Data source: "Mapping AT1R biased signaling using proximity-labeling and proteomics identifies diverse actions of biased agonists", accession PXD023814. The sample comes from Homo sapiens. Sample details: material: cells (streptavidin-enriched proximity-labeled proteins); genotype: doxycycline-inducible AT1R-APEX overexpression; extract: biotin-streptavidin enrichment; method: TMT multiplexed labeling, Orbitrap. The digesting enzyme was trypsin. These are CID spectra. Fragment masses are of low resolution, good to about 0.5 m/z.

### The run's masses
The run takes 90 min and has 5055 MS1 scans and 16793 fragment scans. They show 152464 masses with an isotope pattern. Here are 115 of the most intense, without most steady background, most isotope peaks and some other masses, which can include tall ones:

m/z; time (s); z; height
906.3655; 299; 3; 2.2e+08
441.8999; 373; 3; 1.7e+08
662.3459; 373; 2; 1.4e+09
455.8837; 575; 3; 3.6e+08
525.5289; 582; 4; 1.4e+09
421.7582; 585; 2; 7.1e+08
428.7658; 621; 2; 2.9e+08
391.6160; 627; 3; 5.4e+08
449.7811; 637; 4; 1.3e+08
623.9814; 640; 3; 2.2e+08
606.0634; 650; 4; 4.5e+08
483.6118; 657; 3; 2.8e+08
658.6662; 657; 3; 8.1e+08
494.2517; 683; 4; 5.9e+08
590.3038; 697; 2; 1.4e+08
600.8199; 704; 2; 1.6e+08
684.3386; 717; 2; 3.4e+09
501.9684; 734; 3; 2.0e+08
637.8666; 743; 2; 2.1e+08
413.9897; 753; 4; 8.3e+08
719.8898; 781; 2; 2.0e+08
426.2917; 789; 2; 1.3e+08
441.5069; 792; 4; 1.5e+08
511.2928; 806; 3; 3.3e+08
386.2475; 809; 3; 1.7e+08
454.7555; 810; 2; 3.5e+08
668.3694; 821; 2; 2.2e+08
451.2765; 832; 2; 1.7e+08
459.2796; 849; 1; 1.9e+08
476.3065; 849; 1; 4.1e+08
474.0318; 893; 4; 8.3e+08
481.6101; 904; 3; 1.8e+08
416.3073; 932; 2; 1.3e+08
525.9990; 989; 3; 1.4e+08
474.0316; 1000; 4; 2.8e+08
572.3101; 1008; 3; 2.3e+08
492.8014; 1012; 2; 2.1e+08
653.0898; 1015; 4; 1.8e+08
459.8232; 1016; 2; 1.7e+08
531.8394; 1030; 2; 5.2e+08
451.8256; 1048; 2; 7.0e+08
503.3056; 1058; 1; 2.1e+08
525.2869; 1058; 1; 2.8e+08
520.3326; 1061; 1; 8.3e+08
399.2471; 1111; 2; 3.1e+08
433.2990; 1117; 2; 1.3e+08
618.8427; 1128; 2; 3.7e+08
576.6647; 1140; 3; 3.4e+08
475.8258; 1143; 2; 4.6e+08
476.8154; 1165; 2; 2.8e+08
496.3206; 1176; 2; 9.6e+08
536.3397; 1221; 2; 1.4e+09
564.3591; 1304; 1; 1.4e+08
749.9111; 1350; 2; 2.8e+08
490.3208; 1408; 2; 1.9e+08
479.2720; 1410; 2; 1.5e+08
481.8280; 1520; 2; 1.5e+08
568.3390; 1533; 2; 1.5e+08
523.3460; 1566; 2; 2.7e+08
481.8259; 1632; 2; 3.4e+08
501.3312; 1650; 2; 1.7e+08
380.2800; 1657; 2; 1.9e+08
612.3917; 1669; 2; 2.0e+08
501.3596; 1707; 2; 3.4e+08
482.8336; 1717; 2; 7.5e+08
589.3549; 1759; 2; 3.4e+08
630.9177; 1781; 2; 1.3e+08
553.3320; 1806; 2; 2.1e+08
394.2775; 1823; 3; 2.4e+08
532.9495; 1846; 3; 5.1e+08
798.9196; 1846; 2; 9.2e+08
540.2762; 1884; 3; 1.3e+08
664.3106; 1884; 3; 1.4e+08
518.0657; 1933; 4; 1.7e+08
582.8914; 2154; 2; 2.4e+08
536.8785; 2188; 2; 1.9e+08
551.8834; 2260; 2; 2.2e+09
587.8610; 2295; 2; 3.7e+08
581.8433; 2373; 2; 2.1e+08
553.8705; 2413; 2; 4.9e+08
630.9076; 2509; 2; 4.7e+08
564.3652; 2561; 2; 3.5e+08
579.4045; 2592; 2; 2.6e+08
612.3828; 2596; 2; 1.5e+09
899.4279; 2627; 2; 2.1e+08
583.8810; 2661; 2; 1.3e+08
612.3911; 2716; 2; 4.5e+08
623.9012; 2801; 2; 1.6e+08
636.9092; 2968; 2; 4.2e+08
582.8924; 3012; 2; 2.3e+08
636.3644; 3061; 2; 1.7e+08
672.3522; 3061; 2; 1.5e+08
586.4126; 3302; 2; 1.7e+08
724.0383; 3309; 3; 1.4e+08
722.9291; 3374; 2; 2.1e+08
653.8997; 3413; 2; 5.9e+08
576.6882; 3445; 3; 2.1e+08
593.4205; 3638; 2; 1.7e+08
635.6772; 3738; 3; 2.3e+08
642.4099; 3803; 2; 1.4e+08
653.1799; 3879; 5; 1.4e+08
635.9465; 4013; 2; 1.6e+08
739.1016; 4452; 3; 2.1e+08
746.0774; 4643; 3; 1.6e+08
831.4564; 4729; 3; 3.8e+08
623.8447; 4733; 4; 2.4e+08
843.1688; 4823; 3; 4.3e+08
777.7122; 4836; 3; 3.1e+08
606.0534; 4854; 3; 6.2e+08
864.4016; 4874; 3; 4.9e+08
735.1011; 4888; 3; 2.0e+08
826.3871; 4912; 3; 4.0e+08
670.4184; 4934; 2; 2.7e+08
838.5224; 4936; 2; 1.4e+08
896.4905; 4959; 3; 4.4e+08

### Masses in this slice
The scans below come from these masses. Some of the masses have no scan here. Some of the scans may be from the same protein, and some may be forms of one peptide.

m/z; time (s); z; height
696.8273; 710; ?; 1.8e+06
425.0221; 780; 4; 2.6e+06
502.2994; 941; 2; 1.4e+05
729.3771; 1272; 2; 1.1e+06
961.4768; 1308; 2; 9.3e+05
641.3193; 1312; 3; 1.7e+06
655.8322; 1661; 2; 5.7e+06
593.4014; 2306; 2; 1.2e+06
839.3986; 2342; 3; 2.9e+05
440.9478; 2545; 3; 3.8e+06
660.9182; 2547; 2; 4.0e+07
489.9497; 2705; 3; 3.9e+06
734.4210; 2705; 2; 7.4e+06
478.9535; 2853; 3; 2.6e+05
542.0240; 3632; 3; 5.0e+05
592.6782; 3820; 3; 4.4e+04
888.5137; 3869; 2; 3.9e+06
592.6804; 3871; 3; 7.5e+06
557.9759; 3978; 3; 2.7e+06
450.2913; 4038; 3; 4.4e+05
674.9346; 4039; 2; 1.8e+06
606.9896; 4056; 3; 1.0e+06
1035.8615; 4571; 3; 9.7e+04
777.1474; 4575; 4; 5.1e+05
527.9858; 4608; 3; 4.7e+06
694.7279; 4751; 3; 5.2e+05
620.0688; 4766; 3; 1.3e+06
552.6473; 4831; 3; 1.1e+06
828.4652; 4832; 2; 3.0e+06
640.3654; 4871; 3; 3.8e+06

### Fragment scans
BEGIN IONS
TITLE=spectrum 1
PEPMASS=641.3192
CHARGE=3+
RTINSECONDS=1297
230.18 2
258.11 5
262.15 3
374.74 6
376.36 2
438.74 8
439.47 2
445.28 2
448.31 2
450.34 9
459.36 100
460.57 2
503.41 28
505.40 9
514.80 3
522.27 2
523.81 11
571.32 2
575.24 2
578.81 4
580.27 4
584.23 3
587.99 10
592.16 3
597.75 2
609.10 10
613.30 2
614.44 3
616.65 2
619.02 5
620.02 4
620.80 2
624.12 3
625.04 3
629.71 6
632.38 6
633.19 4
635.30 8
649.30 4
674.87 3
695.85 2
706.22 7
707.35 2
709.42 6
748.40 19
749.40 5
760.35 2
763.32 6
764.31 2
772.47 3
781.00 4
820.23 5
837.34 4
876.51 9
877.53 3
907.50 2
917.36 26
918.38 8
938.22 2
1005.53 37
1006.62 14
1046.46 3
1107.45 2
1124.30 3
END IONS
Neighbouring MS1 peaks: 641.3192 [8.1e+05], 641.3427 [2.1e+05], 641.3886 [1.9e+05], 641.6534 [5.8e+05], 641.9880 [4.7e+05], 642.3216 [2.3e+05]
Match: [TMT6plex]-YELLQEPGGGGSGGESR
Assignment confidence: very high, 99%
Alternative assignments: none
Fragment ions:
262.15  y2
448.31  y4
592.16  y6
649.30  y7
706.22  y8
763.32  y9
820.23  y10
917.36  y11
459.36  y11++
1046.46  y12
523.81  y12++
587.99  y13++
522.27  b2
635.30  b3
748.40  b4
876.51  b5
438.74  b5++
1005.53  b6
503.41  b6++
580.27  b8++
609.10  b9++
709.42  b12++
450.34  y11-H2O++
571.32  b8-H2O++
707.35  y8 isotope
749.40  b4 isotope
764.31  y9 isotope
877.53  b5 isotope
918.38  y11 isotope
1006.62  b6 isotope

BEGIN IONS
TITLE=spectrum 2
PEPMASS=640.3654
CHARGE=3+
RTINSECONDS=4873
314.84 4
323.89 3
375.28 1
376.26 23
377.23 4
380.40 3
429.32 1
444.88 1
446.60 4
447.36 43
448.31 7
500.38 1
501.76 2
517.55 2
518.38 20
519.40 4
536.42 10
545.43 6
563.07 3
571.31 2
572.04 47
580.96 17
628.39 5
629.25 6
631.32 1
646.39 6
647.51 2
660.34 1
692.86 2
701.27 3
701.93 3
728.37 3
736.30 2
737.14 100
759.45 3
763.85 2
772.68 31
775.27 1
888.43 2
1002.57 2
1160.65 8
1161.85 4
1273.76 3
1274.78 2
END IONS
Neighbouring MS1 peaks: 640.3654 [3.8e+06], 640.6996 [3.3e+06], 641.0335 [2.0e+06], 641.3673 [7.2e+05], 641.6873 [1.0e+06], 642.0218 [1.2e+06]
Match: [TMT6plex]-WMLDLNSAIQAAK[TMT6plex]
Assignment confidence: very high, 99%
Alternative assignments: none
Fragment ions:
376.26  y1
447.36  y2
518.38  y3
646.39  y4
323.89  y4++
759.45  y5
380.40  y5++
888.43  b5
1002.57  b6
545.43  b7++
1160.65  b8
580.96  b8++
1273.76  b9
737.14  b11++
772.68  b12++
536.42  b7-H2O++
572.04  b8-H2O++
377.23  y1 isotope
448.31  y2 isotope
647.51  y4 isotope
1274.78  b9 isotope

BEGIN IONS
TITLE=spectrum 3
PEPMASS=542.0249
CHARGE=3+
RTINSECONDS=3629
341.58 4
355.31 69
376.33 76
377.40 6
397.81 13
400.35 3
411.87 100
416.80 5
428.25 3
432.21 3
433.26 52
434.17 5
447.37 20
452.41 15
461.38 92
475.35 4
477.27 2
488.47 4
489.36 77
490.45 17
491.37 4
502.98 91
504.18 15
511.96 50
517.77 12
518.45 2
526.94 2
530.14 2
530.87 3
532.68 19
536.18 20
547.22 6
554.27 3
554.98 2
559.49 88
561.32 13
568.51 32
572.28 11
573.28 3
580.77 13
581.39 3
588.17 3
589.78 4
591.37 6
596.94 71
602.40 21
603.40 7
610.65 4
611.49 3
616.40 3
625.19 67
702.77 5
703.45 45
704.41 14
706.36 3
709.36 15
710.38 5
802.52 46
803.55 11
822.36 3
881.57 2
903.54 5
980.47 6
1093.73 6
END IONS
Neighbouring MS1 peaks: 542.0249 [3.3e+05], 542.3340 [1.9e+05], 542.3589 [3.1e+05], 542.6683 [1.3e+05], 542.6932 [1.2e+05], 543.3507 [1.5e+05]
Match: [TMT6plex]-TLQHIVTLLK[TMT6plex]
Assignment confidence: high, 90%
Alternative assignments: none
Fragment ions:
376.33  y1
489.36  y2
602.40  y3
703.45  y4
802.52  y5
526.94  y7++
572.28  b3
709.36  b4
355.31  b4++
411.87  b5++
461.38  b6++
511.96  b7++
568.51  b8++
625.19  b9++
517.77  y7-H2O++
554.27  b3-H2O
903.54  b6-H2O
452.41  b6-H2O++
502.98  b7-H2O++
559.49  b8-H2O++
536.18  precursor-H2O+++
377.40  y1 isotope
490.45  y2 isotope
573.28  b3 isotope
603.40  y3 isotope
704.41  y4 isotope
710.38  b4 isotope
803.55  y5 isotope

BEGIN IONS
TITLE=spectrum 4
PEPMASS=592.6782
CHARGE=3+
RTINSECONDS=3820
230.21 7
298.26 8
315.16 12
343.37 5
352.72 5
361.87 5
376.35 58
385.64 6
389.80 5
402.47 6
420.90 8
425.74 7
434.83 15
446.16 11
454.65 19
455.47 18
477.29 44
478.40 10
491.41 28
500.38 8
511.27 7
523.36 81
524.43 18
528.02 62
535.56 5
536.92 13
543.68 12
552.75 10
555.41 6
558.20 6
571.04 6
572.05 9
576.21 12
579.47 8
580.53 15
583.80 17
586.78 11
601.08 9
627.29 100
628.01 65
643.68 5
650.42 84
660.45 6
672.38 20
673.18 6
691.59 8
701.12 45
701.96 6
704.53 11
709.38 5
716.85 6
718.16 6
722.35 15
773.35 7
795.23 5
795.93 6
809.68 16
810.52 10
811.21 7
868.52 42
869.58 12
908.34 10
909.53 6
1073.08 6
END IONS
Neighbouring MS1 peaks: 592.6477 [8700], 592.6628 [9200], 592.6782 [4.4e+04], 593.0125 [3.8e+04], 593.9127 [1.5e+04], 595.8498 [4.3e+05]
Match: [TMT6plex]-NTLNPVWQAFK[TMT6plex]
Assignment confidence: very high, 99%
Alternative assignments: none
Fragment ions:
376.35  y1
523.36  y2
722.35  y4
361.87  y4++
454.65  y5++
552.75  y7++
716.85  y10++
672.38  b4
868.52  b6
434.83  b6++
528.02  b7++
627.29  b9++
701.12  b10++
704.53  y4-H2O
425.74  b6-H2O++
586.78  precursor-H2O+++
524.43  y2 isotope
673.18  b4 isotope
869.58  b6 isotope

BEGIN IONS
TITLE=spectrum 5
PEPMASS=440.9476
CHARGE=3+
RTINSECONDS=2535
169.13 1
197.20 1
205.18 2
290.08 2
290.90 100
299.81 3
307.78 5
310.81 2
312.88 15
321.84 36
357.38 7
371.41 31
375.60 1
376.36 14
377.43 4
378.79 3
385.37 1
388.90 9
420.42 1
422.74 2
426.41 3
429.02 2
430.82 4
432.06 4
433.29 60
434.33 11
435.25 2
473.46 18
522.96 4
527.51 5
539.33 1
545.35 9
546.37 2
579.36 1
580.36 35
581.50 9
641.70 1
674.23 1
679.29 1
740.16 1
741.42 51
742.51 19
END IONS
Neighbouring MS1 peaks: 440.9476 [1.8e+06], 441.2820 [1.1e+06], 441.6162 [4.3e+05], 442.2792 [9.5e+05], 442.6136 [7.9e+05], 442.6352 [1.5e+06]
Match: [TMT6plex]-LTTPVFGK[TMT6plex]
Assignment confidence: very high, 99%
Alternative assignments: none
Fragment ions:
376.36  y1
433.29  y2
580.36  y3
290.90  y3++
388.90  y5++
545.35  b3
321.84  b4++
741.42  b5
371.41  b5++
473.46  b7++
426.41  b2-H2O
312.88  b4-H2O++
377.43  y1 isotope
434.33  y2 isotope
546.37  b3 isotope
581.50  y3 isotope
742.51  b5 isotope

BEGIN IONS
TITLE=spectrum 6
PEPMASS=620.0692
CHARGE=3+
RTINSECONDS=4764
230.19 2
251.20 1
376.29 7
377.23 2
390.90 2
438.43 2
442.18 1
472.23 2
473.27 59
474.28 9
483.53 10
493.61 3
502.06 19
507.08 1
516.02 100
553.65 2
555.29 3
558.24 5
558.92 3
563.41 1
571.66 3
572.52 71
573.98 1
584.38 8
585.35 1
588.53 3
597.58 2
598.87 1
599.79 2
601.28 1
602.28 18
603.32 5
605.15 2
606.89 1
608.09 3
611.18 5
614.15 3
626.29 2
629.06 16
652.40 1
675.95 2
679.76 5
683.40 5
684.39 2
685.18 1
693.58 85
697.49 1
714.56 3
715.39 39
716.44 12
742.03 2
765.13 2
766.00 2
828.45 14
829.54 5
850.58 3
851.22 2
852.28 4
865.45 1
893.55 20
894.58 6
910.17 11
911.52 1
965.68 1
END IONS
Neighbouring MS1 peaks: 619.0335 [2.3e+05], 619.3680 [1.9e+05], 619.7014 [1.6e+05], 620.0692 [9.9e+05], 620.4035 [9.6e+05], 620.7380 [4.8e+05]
Match: [TMT6plex]-VLLAGPLHILEPK[TMT6plex]
Assignment confidence: very high, 99%
Alternative assignments: none
Fragment ions:
376.29  y1
473.27  y2
602.28  y3
715.39  y4
828.45  y5
483.53  y6++
588.53  y8++
555.29  b3
683.40  b5
893.55  b7
516.02  b8++
572.52  b9++
629.06  b10++
693.58  b11++
584.38  y3-H2O
377.23  y1 isotope
474.28  y2 isotope
585.35  y3-H2O isotope
603.32  y3 isotope
684.39  b5 isotope
716.44  y4 isotope
829.54  y5 isotope
894.58  b7 isotope

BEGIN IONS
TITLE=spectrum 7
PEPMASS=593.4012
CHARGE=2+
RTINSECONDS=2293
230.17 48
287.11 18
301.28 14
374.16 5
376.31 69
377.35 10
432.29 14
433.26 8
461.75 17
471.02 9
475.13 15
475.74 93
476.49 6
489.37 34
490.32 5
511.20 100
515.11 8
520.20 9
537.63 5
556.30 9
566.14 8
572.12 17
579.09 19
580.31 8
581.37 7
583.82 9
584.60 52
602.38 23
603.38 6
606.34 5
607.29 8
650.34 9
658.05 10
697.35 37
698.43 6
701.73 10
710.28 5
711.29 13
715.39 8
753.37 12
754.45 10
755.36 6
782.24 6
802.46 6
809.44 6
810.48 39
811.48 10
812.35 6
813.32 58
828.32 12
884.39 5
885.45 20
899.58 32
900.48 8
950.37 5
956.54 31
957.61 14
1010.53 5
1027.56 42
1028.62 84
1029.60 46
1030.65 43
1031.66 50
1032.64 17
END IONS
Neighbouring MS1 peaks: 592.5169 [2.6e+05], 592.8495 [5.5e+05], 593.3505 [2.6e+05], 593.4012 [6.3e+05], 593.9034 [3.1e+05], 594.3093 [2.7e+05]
Match: [TMT6plex]-GPSLLLK[TMT6plex]
Assignment confidence: very high, 99%
Alternative assignments: none
Fragment ions:
376.31  y1
489.37  y2
602.38  y3
715.39  y4
802.46  y5
899.58  y6
287.11  b1
697.35  b5
810.48  b6
556.30  a4
584.60  precursor-H2O++
377.35  y1 isotope
490.32  y2 isotope
603.38  y3 isotope
811.48  b6 isotope
900.48  y6 isotope

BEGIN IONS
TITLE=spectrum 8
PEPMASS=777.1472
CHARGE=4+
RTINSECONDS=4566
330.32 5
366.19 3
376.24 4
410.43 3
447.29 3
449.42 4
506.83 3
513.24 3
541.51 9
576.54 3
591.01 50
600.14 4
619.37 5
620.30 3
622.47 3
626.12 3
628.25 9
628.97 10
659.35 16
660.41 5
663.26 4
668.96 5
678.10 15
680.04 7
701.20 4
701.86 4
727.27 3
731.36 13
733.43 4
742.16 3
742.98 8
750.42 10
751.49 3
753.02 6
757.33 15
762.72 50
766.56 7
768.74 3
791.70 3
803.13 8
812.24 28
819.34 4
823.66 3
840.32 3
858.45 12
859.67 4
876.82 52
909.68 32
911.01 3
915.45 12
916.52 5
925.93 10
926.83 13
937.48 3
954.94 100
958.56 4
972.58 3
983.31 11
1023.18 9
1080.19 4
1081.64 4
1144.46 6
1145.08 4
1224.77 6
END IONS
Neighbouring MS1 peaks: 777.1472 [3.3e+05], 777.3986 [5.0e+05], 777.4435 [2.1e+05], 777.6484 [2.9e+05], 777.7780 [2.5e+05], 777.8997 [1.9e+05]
Match: [TMT6plex]-LEGDLTGPSVGVEVPDVELEC[Carbamidomethyl]PDAK[TMT6plex] with a sodium ion in place of a proton (+21.982 Da); the site is not settled
Assignment confidence: high, 90%
Alternative assignments: none
Fragment ions:
376.24  y1
447.29  y2
659.35  y4
819.34  y5
762.72  y11++
812.24  y12++
876.82  y13++
925.93  y14++
954.94  y15++
757.33  b5
858.45  b6
915.45  b7
628.25  b11++
678.10  b12++
958.56  b17++
1023.18  b18++
660.41  y4 isotope
916.52  b7 isotope

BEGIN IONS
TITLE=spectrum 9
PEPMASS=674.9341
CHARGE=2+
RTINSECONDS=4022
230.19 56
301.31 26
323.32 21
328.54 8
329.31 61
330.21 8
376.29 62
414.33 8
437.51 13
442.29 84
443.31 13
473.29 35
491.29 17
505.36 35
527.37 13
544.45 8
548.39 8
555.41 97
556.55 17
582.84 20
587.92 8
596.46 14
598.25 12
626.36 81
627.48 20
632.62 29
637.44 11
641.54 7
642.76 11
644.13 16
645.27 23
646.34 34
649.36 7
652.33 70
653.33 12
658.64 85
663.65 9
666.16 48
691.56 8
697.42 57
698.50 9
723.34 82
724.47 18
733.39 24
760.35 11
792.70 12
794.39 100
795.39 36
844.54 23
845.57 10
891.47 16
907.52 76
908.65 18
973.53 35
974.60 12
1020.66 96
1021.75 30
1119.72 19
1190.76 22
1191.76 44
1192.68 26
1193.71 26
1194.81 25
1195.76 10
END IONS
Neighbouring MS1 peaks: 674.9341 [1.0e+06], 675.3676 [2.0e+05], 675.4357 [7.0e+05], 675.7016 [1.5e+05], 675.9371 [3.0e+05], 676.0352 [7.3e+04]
Match: [TMT6plex]-VLLAAFEK[TMT6plex]
Assignment confidence: very high, 99%
Alternative assignments: none
Fragment ions:
376.29  y1
505.36  y2
652.33  y3
723.34  y4
794.39  y5
907.52  y6
1020.66  y7
329.31  b1
442.29  b2
555.41  b3
626.36  b4
697.42  b5
844.54  b6
973.53  b7
301.31  a1
414.33  a2
527.37  a3
666.16  precursor-H2O++
443.31  b2 isotope
556.55  b3 isotope
627.48  b4 isotope
653.33  y3 isotope
698.50  b5 isotope
724.47  y4 isotope
795.39  y5 isotope
845.57  b6 isotope
908.65  y6 isotope
974.60  b7 isotope
1021.75  y7 isotope

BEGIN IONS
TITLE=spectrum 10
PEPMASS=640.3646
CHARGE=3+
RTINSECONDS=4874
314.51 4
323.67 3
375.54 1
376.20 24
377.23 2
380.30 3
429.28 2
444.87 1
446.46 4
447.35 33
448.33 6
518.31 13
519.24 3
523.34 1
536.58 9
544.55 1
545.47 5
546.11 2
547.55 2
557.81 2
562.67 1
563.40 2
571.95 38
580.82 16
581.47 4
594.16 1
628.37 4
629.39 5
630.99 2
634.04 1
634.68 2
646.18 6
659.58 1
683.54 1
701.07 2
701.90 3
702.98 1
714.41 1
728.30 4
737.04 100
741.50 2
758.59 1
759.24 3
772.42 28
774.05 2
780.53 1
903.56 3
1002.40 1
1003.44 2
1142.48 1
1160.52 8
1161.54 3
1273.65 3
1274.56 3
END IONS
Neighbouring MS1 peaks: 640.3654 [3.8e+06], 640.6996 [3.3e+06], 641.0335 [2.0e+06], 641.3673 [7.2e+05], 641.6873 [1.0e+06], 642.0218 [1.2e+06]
Same precursor as scan 2 and at about the same time. Recurring here: scan 2's b9, b11++, b12++, y1, y2, y3, y4++ and y5++.
Match: [TMT6plex]-WMLDLNSAIQAAK[TMT6plex]
Assignment confidence: very high, 99%
Alternative assignments: none
Fragment ions:
376.20  y1
447.35  y2
518.31  y3
323.67  y4++
380.30  y5++
545.47  b7++
1160.52  b8
580.82  b8++
1273.65  b9
737.04  b11++
772.42  b12++
629.39  y4-NH3
571.95  b8-H2O++
536.58  b7-H2O++ or b7-NH3++
377.23  y1 isotope
448.33  y2 isotope
1161.54  b8 isotope
1274.56  b9 isotope

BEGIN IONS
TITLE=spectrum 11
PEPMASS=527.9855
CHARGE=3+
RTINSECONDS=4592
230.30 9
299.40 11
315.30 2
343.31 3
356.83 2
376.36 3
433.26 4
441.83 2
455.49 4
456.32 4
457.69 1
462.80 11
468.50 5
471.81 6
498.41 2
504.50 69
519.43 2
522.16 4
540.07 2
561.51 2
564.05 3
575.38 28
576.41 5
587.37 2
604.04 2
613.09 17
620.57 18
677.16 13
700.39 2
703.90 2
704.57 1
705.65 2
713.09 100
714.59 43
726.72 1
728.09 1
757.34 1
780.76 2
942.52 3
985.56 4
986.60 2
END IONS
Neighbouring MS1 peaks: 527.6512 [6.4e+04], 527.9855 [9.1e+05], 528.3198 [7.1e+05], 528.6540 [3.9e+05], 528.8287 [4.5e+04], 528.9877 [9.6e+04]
Match: [TMT6plex]-ILMLGLDAAGK[TMT6plex] + a sodium ion in place of a proton (+21.982 Da) (site open)
Assignment confidence: high, 90%
Alternative assignments: none
Fragment ions:
376.36  y1
575.38  y4
356.83  y5++
441.83  y7++
498.41  y8++
564.05  y9++
620.57  y10++
343.31  b1
604.04  b10++
504.50  y3 or b7++
522.16  precursor-H2O+++
576.41  y4 isotope

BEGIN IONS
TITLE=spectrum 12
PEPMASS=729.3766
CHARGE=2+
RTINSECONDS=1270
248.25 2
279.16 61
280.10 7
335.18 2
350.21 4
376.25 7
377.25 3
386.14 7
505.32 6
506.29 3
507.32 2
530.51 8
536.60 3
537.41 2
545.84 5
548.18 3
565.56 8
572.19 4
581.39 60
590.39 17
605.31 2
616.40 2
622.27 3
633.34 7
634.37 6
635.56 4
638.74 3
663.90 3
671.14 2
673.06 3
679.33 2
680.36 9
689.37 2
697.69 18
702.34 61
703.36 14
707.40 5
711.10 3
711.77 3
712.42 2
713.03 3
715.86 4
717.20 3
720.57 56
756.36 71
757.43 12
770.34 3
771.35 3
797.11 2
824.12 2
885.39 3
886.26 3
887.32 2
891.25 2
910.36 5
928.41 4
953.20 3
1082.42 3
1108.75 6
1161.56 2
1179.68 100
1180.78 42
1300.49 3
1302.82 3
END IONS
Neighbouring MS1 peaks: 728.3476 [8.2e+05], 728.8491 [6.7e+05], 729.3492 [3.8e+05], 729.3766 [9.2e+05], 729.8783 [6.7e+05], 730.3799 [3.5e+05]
Match: [TMT6plex]-GVGSPEPGPTAPY
Assignment confidence: very high, 99%
Alternative assignments: none
Fragment ions:
279.16  y2
350.21  y3
548.18  y5
605.31  y6
702.34  y7
928.41  y9
386.14  b2
756.36  b6
1108.75  b10
1179.68  b11
1161.56  b11-H2O
720.57  precursor-H2O++
703.36  y7 isotope
757.43  b6 isotope
1180.78  b11 isotope

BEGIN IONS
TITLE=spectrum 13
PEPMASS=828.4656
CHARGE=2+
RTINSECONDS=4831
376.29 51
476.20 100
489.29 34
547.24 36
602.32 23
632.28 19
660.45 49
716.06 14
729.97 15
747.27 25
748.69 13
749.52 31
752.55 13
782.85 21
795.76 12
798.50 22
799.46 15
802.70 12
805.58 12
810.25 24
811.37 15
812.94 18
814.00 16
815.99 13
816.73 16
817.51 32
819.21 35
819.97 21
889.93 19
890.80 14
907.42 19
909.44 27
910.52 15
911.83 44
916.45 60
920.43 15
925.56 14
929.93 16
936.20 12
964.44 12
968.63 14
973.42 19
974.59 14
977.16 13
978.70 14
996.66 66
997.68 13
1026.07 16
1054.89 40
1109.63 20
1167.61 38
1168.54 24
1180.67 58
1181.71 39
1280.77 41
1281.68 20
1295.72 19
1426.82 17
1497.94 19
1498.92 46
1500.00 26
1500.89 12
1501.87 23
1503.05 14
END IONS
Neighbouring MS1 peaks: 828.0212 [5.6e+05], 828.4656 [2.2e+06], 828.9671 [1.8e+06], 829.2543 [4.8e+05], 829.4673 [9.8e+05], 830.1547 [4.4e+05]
Match: [TMT6plex]-MDALSC[Carbamidomethyl]FLIK[TMT6plex]
Assignment confidence: very high, 99%
Alternative assignments: none
Fragment ions:
376.29  y1
489.29  y2
602.32  y3
749.52  y4
909.44  y5
996.66  y6
1109.63  y7
1180.67  y8
1295.72  y9
476.20  b2
547.24  b3
660.45  b4
747.27  b5
907.42  b6
1167.61  b8
1280.77  b9
632.28  a4
819.21  precursor-H2O++
910.52  y5 isotope
997.68  y6 isotope
1168.54  b8 isotope
1181.71  y8 isotope
1281.68  b9 isotope

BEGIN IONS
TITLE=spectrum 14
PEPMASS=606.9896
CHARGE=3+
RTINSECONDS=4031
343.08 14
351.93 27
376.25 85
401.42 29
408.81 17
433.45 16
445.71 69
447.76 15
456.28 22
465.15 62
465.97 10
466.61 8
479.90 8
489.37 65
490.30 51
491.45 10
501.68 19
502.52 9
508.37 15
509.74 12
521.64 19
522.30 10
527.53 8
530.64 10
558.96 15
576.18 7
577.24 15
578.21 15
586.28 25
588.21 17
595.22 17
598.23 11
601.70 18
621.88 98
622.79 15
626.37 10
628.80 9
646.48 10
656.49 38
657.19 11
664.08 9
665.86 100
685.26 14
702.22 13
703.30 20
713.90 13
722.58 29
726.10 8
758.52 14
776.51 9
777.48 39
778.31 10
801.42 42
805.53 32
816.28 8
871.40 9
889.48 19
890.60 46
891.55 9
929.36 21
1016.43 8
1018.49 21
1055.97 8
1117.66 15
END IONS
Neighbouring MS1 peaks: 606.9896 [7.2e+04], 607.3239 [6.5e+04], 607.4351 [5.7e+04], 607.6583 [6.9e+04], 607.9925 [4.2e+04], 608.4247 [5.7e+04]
Match: not identified

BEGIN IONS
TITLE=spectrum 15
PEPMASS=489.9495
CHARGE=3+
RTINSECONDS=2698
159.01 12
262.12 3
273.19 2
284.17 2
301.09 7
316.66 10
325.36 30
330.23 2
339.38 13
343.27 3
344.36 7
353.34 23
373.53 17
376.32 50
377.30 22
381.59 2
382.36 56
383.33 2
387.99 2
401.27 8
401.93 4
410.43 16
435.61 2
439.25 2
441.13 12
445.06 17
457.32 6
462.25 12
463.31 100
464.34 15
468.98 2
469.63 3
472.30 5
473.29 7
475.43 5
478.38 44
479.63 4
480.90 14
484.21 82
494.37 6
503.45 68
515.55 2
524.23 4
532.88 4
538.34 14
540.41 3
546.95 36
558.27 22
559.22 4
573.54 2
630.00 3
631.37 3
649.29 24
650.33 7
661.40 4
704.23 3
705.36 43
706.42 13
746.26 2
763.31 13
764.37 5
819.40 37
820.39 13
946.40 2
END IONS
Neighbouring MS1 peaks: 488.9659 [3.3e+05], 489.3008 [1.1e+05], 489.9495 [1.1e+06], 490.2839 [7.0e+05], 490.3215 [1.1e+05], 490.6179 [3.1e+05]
Match: [TMT6plex]-INTFNWSK[TMT6plex]
Assignment confidence: very high, 99%
Alternative assignments: none
Fragment ions:
376.32  y1
463.31  y2
649.29  y3
325.36  y3++
763.31  y4
382.36  y4++
343.27  b1
457.32  b2
558.27  b3
705.36  b4
353.34  b4++
819.40  b5
410.43  b5++
503.45  b6++
546.95  b7++
631.37  y3-H2O
439.25  b2-H2O
484.21  precursor-H2O+++
159.01  imm. W
464.34  y2 isotope
559.22  b3 isotope
650.33  y3 isotope
706.42  b4 isotope
764.37  y4 isotope
820.39  b5 isotope

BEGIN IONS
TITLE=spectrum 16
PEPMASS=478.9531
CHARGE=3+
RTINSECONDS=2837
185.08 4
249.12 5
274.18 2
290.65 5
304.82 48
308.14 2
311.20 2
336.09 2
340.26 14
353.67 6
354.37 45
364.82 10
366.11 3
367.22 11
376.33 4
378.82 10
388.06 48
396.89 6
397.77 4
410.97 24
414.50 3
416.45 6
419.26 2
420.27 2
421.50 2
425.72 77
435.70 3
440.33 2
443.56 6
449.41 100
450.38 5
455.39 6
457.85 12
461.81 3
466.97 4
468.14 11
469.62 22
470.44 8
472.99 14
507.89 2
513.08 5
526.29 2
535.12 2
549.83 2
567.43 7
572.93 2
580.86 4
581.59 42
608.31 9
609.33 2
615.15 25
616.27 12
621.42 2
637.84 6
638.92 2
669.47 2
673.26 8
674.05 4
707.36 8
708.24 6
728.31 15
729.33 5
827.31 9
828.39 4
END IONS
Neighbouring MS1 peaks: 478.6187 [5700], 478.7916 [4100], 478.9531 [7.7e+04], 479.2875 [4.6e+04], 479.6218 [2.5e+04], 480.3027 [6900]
Match: [TMT6plex]-HLQVIFGHLAA
Assignment confidence: very high, 99%
Alternative assignments: none
Fragment ions:
274.18  y3
468.14  y5
615.15  y6
308.14  y6++
728.31  y7
364.82  y7++
827.31  y8
367.22  b1
608.31  b3
304.82  b3++
707.36  b4
354.37  b4++
410.97  b5++
581.59  b8++
388.06  b8+++
637.84  b9++
425.72  b9+++
673.26  b10++
449.41  b10+++
472.99  precursor-H2O+++
609.33  b3 isotope
616.27  y6 isotope
729.33  y7 isotope
828.39  y8 isotope

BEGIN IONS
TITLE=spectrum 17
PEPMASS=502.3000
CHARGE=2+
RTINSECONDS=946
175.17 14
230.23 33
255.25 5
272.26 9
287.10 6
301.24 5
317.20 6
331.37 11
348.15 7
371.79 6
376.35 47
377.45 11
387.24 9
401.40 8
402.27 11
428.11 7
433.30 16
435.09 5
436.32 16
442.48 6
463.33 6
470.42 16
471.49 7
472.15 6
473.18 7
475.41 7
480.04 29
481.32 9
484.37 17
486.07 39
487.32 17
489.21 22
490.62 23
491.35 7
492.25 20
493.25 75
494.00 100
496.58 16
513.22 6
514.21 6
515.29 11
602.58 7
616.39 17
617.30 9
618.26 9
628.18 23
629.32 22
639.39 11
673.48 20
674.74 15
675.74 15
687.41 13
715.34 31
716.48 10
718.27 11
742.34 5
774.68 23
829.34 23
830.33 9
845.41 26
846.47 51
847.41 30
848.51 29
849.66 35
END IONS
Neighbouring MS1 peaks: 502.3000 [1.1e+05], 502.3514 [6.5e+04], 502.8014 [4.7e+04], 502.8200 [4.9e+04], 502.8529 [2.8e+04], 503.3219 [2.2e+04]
Match: no reliable match

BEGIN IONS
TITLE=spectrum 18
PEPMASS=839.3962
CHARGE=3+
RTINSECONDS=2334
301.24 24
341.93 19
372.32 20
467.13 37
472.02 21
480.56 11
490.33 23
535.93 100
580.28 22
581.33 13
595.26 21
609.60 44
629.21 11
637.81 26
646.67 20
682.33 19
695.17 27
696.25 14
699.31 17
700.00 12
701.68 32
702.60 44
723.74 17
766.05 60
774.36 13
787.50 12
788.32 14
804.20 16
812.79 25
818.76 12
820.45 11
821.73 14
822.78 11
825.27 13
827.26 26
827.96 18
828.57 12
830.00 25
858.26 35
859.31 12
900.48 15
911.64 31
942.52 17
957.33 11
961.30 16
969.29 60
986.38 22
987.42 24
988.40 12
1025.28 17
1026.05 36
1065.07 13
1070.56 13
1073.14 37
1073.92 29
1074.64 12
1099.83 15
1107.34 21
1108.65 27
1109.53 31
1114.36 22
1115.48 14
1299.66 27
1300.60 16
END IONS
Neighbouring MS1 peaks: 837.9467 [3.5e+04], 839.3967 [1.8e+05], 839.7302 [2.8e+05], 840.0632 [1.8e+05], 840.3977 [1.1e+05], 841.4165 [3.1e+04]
Match: [TMT6plex]-TVHDMEQFGQQQYDIYER
Assignment confidence: very high, 99%
Alternative assignments: none
Fragment ions:
467.13  y3
580.28  y4
695.17  y5
858.26  y6
986.38  y7
1114.36  y8
1299.66  y10
723.74  y11++
788.32  y12++
682.33  b4
341.93  b4++
942.52  b6
1070.56  b7
535.93  b7++
609.60  b8++
637.81  b9++
701.68  b10++
766.05  b11++
830.00  b12++
911.64  b13++
969.29  b14++
1025.28  b15++
1107.34  b16++
696.25  y5 isotope
859.31  y6 isotope
1115.48  y8 isotope
1300.60  y10 isotope

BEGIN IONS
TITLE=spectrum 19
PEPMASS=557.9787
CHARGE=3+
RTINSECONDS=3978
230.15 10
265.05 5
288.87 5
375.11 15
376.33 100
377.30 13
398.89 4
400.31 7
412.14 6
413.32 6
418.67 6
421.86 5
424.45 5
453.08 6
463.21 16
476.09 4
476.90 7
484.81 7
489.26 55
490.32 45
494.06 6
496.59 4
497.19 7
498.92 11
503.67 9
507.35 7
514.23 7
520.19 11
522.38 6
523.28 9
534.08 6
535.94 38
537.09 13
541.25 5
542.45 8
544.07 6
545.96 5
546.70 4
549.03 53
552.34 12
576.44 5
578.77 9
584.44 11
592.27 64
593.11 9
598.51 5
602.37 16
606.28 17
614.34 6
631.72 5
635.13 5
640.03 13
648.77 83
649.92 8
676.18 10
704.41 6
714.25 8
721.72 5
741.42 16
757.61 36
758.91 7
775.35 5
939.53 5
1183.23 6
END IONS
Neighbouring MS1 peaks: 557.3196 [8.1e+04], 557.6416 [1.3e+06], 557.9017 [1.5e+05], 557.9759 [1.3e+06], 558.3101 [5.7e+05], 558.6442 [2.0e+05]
Relative to scan 13, the neutral mass is about 16.00 Da heavier. Recurring here: scan 13's y1, y2 and y3. Shifted by that mass: that scan's b4 to 676.18.
Match: [TMT6plex]-M[Oxidation]DALSC[Carbamidomethyl]FLIK[TMT6plex]
Assignment confidence: very high, 99%
Alternative assignments: none
Fragment ions:
376.33  y1
489.26  y2
602.37  y3
375.11  y4++
498.92  y6++
676.18  b4
535.94  b7++
592.27  b8++
584.44  y3-H2O
640.03  b9-H2O++ or y9-NH3++
648.77  b9++ or y9++
552.34  precursor-H2O+++
377.30  y1 isotope

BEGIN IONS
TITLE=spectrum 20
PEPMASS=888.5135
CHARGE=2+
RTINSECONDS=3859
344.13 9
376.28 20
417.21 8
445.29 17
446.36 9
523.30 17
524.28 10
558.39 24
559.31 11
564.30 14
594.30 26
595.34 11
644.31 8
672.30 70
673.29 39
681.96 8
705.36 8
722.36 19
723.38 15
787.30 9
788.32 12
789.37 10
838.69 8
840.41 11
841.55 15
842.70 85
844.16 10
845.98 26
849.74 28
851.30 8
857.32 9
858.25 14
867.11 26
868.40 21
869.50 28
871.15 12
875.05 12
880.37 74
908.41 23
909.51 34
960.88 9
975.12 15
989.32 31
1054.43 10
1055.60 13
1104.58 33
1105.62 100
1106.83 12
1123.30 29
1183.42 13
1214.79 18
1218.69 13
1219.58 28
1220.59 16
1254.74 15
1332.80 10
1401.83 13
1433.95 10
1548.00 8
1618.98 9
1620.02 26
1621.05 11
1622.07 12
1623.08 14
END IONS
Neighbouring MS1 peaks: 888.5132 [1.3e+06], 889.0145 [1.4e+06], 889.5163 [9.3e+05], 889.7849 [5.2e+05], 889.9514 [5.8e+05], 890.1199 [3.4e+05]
The same neutral mass as scan 4, in a different charge state. Shared peaks include scan 4's b4, b6, y1, y2 and y4.
Match: [TMT6plex]-NTLNPVWQAFK[TMT6plex]
Assignment confidence: very high, 99%
Alternative assignments: none
Fragment ions:
376.28  y1
523.30  y2
594.30  y3
722.36  y4
908.41  y5
1104.58  y7
1218.69  y8
344.13  b1
445.29  b2
558.39  b3
672.30  b4
868.40  b6
1054.43  b7
705.36  y4-NH3
851.30  b6-NH3
417.21  a2
644.31  a4
840.41  a6
880.37  precursor-NH3++
559.31  b3 isotope
595.34  y3 isotope
673.29  b4 isotope

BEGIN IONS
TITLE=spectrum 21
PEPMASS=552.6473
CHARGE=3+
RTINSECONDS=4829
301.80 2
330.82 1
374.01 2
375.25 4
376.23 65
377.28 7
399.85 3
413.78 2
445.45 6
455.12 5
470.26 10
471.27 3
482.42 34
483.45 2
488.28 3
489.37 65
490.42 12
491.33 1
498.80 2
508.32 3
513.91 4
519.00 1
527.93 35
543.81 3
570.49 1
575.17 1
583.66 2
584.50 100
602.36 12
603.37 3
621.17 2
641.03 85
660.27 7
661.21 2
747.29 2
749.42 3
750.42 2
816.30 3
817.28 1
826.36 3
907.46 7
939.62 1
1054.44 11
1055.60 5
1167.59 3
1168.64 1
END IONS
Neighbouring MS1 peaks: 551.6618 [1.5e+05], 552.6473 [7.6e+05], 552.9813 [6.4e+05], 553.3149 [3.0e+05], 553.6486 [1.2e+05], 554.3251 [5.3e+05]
Same neutral mass as scan 13, at another charge and at about the same time. Recurring here: scan 13's b4, b6, b8, y1, y2, y3 and y4.
Match: [TMT6plex]-MDALSC[Carbamidomethyl]FLIK[TMT6plex]
Assignment confidence: very high, 99%
Alternative assignments: none
Fragment ions:
376.23  y1
489.37  y2
602.36  y3
301.80  y3++
749.42  y4
375.25  y4++
455.12  y5++
660.27  b4
907.46  b6
1054.44  b7
527.93  b7++
1167.59  b8
584.50  b8++
641.03  b9++
377.28  y1 isotope
490.42  y2 isotope
603.37  y3 isotope
661.21  b4 isotope
1055.60  b7 isotope
1168.64  b8 isotope

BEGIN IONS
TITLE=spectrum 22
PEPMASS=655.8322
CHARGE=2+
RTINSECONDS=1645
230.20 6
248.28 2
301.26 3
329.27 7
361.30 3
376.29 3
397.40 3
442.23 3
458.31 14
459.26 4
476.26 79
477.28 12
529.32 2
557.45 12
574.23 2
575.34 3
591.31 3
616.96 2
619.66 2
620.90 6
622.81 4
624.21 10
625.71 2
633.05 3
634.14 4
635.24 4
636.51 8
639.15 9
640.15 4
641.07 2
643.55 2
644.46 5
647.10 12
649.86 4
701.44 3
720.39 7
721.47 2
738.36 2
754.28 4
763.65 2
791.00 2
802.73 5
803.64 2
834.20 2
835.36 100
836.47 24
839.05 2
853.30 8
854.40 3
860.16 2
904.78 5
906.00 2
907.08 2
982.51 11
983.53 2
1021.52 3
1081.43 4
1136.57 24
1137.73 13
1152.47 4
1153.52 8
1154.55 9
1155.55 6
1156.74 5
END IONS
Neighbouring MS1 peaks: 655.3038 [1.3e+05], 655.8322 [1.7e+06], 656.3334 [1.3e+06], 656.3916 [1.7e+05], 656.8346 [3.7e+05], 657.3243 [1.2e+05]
Match: [TMT6plex]-VEVYDWDR
Assignment confidence: very high, 99%
Alternative assignments: none
Fragment ions:
476.26  y3
591.31  y4
754.28  y5
982.51  y7
329.27  b1
458.31  b2
557.45  b3
720.39  b4
835.36  b5
1021.52  b6
1136.57  b7
301.26  a1
647.10  precursor-H2O++
477.28  y3 isotope
721.47  b4 isotope
836.47  b5 isotope
983.53  y7 isotope
1137.73  b7 isotope

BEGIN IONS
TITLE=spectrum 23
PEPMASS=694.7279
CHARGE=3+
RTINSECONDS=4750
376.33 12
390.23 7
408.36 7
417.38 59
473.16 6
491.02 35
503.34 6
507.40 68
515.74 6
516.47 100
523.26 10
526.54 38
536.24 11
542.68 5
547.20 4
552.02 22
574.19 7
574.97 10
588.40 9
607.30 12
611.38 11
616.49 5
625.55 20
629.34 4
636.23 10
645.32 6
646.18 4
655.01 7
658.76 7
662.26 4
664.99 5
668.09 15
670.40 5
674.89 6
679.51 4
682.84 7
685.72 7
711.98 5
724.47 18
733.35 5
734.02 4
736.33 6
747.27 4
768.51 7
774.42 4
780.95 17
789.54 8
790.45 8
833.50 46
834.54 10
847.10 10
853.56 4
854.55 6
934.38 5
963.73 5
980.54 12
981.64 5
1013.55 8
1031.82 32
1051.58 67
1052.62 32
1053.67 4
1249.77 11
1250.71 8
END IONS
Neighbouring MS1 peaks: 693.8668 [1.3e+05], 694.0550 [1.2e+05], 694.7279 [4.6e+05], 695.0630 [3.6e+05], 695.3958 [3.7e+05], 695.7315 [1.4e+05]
Match: [TMT6plex]-IILTYFAPTPEAC[Carbamidomethyl]K[TMT6plex]
Assignment confidence: very high, 99%
Alternative assignments: none
Fragment ions:
376.33  y1
536.24  y2
607.30  y3
736.33  y4
934.38  y6
1031.82  y7
516.47  y7++
552.02  y8++
670.40  b4
980.54  b6
491.02  b6++
1051.58  b7
526.54  b7++
574.97  b8++
507.40  y7-H2O++
417.38  y5++ or b5++
625.55  y9++ or b9++
833.50  y5 or b5
1249.77  b9 or y9
981.64  b6 isotope
1052.62  b7 isotope

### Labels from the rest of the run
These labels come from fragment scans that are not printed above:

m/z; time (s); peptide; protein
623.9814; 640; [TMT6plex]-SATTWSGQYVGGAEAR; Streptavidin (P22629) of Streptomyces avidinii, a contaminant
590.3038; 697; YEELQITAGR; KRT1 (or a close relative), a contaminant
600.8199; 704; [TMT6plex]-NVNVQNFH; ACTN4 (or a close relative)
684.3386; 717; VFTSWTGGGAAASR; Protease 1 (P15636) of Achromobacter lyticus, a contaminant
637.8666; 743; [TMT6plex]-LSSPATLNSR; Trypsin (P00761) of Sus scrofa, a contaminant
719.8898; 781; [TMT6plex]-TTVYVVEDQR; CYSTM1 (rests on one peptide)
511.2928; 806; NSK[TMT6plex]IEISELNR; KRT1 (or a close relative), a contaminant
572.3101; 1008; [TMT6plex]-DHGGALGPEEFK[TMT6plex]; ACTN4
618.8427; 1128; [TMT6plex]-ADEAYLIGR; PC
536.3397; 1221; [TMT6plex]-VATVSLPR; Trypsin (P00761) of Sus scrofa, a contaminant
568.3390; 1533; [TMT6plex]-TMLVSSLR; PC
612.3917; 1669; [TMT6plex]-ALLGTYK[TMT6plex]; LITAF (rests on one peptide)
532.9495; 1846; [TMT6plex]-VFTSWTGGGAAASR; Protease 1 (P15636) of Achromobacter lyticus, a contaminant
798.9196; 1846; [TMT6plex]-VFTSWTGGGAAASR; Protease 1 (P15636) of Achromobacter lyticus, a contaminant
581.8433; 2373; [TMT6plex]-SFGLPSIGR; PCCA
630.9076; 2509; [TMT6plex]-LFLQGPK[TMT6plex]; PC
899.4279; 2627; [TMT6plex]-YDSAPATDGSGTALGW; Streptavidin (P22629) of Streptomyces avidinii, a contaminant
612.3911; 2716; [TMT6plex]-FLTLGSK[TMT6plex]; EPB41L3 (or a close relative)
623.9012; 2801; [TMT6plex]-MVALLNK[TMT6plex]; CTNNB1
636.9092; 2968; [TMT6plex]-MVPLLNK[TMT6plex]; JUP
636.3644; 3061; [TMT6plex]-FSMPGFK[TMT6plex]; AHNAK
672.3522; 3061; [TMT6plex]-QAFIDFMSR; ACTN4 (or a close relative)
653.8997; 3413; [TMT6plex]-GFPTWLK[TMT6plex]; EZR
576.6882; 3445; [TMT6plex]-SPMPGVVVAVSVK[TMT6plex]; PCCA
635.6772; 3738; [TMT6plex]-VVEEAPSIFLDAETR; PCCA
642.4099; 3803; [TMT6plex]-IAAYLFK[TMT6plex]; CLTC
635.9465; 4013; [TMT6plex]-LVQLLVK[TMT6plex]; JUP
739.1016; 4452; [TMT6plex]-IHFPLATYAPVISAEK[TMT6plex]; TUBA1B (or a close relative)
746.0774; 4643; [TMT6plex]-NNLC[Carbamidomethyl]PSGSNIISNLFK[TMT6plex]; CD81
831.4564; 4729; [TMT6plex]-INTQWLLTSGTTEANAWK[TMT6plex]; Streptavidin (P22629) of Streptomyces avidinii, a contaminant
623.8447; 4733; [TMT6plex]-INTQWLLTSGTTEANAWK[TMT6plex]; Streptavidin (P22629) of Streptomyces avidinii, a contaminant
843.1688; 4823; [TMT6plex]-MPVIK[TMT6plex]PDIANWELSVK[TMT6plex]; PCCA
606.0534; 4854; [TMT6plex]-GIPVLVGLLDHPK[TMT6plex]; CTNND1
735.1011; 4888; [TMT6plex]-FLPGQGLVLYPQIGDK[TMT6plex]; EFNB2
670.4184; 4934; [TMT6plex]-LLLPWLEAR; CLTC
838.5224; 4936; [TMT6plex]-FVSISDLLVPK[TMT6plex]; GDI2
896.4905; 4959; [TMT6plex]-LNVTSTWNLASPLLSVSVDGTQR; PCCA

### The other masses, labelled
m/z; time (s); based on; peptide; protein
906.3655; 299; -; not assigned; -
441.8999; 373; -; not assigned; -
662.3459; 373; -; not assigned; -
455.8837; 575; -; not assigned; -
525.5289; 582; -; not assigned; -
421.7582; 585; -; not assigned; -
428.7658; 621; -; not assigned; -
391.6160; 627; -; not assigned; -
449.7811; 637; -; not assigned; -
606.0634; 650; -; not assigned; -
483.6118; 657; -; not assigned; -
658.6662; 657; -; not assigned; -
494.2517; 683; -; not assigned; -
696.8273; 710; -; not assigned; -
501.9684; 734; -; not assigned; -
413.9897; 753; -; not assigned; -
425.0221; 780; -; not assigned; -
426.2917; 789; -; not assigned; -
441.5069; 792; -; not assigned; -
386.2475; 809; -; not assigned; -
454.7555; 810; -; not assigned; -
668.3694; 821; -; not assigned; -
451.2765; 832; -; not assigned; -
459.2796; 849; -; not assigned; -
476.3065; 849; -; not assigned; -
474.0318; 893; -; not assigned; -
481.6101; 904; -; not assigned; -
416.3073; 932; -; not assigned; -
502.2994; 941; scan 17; not assigned; -
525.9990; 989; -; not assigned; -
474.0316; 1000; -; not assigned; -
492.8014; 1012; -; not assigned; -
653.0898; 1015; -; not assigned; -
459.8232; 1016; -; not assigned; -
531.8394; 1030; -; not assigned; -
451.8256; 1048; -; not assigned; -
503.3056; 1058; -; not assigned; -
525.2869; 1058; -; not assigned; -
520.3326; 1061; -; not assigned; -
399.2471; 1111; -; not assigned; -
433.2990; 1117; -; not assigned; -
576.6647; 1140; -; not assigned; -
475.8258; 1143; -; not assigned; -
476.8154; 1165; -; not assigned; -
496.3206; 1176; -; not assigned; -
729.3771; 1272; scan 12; [TMT6plex]-GVGSPEPGPTAPY; ZDHHC5
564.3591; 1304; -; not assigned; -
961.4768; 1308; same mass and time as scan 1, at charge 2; [TMT6plex]-YELLQEPGGGGSGGESR; PCDH7
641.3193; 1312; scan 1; [TMT6plex]-YELLQEPGGGGSGGESR; PCDH7
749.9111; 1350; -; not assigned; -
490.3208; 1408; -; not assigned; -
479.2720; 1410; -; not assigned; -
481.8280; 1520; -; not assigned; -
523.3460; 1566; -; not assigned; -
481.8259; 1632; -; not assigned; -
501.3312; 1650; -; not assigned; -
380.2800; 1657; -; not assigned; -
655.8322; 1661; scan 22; [TMT6plex]-VEVYDWDR; CPNE8 (or a close relative)
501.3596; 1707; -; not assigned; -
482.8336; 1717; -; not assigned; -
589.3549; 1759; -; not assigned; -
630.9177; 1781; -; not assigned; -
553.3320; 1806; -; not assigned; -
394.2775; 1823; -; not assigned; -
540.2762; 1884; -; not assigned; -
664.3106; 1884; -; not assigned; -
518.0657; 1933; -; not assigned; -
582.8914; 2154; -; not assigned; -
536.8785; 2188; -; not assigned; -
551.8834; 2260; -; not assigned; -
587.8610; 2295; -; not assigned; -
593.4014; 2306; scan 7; [TMT6plex]-GPSLLLK[TMT6plex]; TUT4
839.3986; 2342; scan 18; [TMT6plex]-TVHDMEQFGQQQYDIYER; PKP4
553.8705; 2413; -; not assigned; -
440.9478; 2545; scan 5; [TMT6plex]-LTTPVFGK[TMT6plex]; CYP51A1
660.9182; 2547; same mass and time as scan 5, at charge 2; [TMT6plex]-LTTPVFGK[TMT6plex]; CYP51A1
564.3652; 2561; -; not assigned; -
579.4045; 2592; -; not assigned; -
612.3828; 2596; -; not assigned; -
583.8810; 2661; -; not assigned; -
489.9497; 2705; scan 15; [TMT6plex]-INTFNWSK[TMT6plex]; FARP2
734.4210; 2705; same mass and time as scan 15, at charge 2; [TMT6plex]-INTFNWSK[TMT6plex]; FARP2
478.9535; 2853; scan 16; [TMT6plex]-HLQVIFGHLAA; USP9X (or a close relative)
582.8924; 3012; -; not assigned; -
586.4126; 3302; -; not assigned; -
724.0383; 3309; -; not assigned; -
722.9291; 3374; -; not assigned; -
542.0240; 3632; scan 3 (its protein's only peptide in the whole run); [TMT6plex]-TLQHIVTLLK[TMT6plex]; COG7 (rests on one peptide)
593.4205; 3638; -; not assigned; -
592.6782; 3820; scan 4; [TMT6plex]-NTLNPVWQAFK[TMT6plex]; CPNE8
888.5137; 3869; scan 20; [TMT6plex]-NTLNPVWQAFK[TMT6plex]; CPNE8
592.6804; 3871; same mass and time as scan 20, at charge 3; [TMT6plex]-NTLNPVWQAFK[TMT6plex]; CPNE8
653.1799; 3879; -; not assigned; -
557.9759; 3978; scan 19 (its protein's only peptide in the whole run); [TMT6plex]-M[Oxidation]DALSC[Carbamidomethyl]FLIK[TMT6plex]; TANC1 (rests on one peptide)
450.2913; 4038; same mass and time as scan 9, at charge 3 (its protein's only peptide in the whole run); [TMT6plex]-VLLAAFEK[TMT6plex]; MGRN1 (rests on one peptide)
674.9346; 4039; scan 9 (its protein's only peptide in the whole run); [TMT6plex]-VLLAAFEK[TMT6plex]; MGRN1 (rests on one peptide)
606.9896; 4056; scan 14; not assigned; -
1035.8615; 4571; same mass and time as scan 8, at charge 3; [TMT6plex]-LEGDLTGPSVGVEVPDVELEC[Carbamidomethyl]PDAK[TMT6plex] with a sodium ion in place of a proton (+21.982 Da) (unlocalised); AHNAK
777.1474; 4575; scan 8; [TMT6plex]-LEGDLTGPSVGVEVPDVELEC[Carbamidomethyl]PDAK[TMT6plex] and a sodium ion in place of a proton (+21.982 Da), position not fixed by the fragments; AHNAK
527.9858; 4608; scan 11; [TMT6plex]-ILMLGLDAAGK[TMT6plex] and a sodium ion in place of a proton (+21.982 Da), position not fixed by the fragments; ARF6
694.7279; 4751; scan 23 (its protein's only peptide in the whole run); [TMT6plex]-IILTYFAPTPEAC[Carbamidomethyl]K[TMT6plex]; FRMD5 (rests on one peptide)
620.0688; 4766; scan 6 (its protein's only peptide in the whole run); [TMT6plex]-VLLAGPLHILEPK[TMT6plex]; PTPN21 (rests on one peptide)
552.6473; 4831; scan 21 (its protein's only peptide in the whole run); [TMT6plex]-MDALSC[Carbamidomethyl]FLIK[TMT6plex]; TANC1 (rests on one peptide)
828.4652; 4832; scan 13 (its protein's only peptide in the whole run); [TMT6plex]-MDALSC[Carbamidomethyl]FLIK[TMT6plex]; TANC1 (rests on one peptide)
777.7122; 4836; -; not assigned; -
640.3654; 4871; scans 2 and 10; [TMT6plex]-WMLDLNSAIQAAK[TMT6plex]; FARP2
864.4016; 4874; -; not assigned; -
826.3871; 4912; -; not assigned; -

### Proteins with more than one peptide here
- Scans 2, 10 and 15: 2 peptides of FERM, ARHGEF and pleckstrin domain-containing protein 2 (FARP2, O94887). These scans cover residues 262-269 and 843-855 of its 1054 residues.
- Scans 4, 20 and 22: 2 peptides of Copine-8 (CPNE8, Q86YQ8). These scans cover residues 204-214 and 231-238 of its 564 residues. 1 of the peptides could also come from a close relative.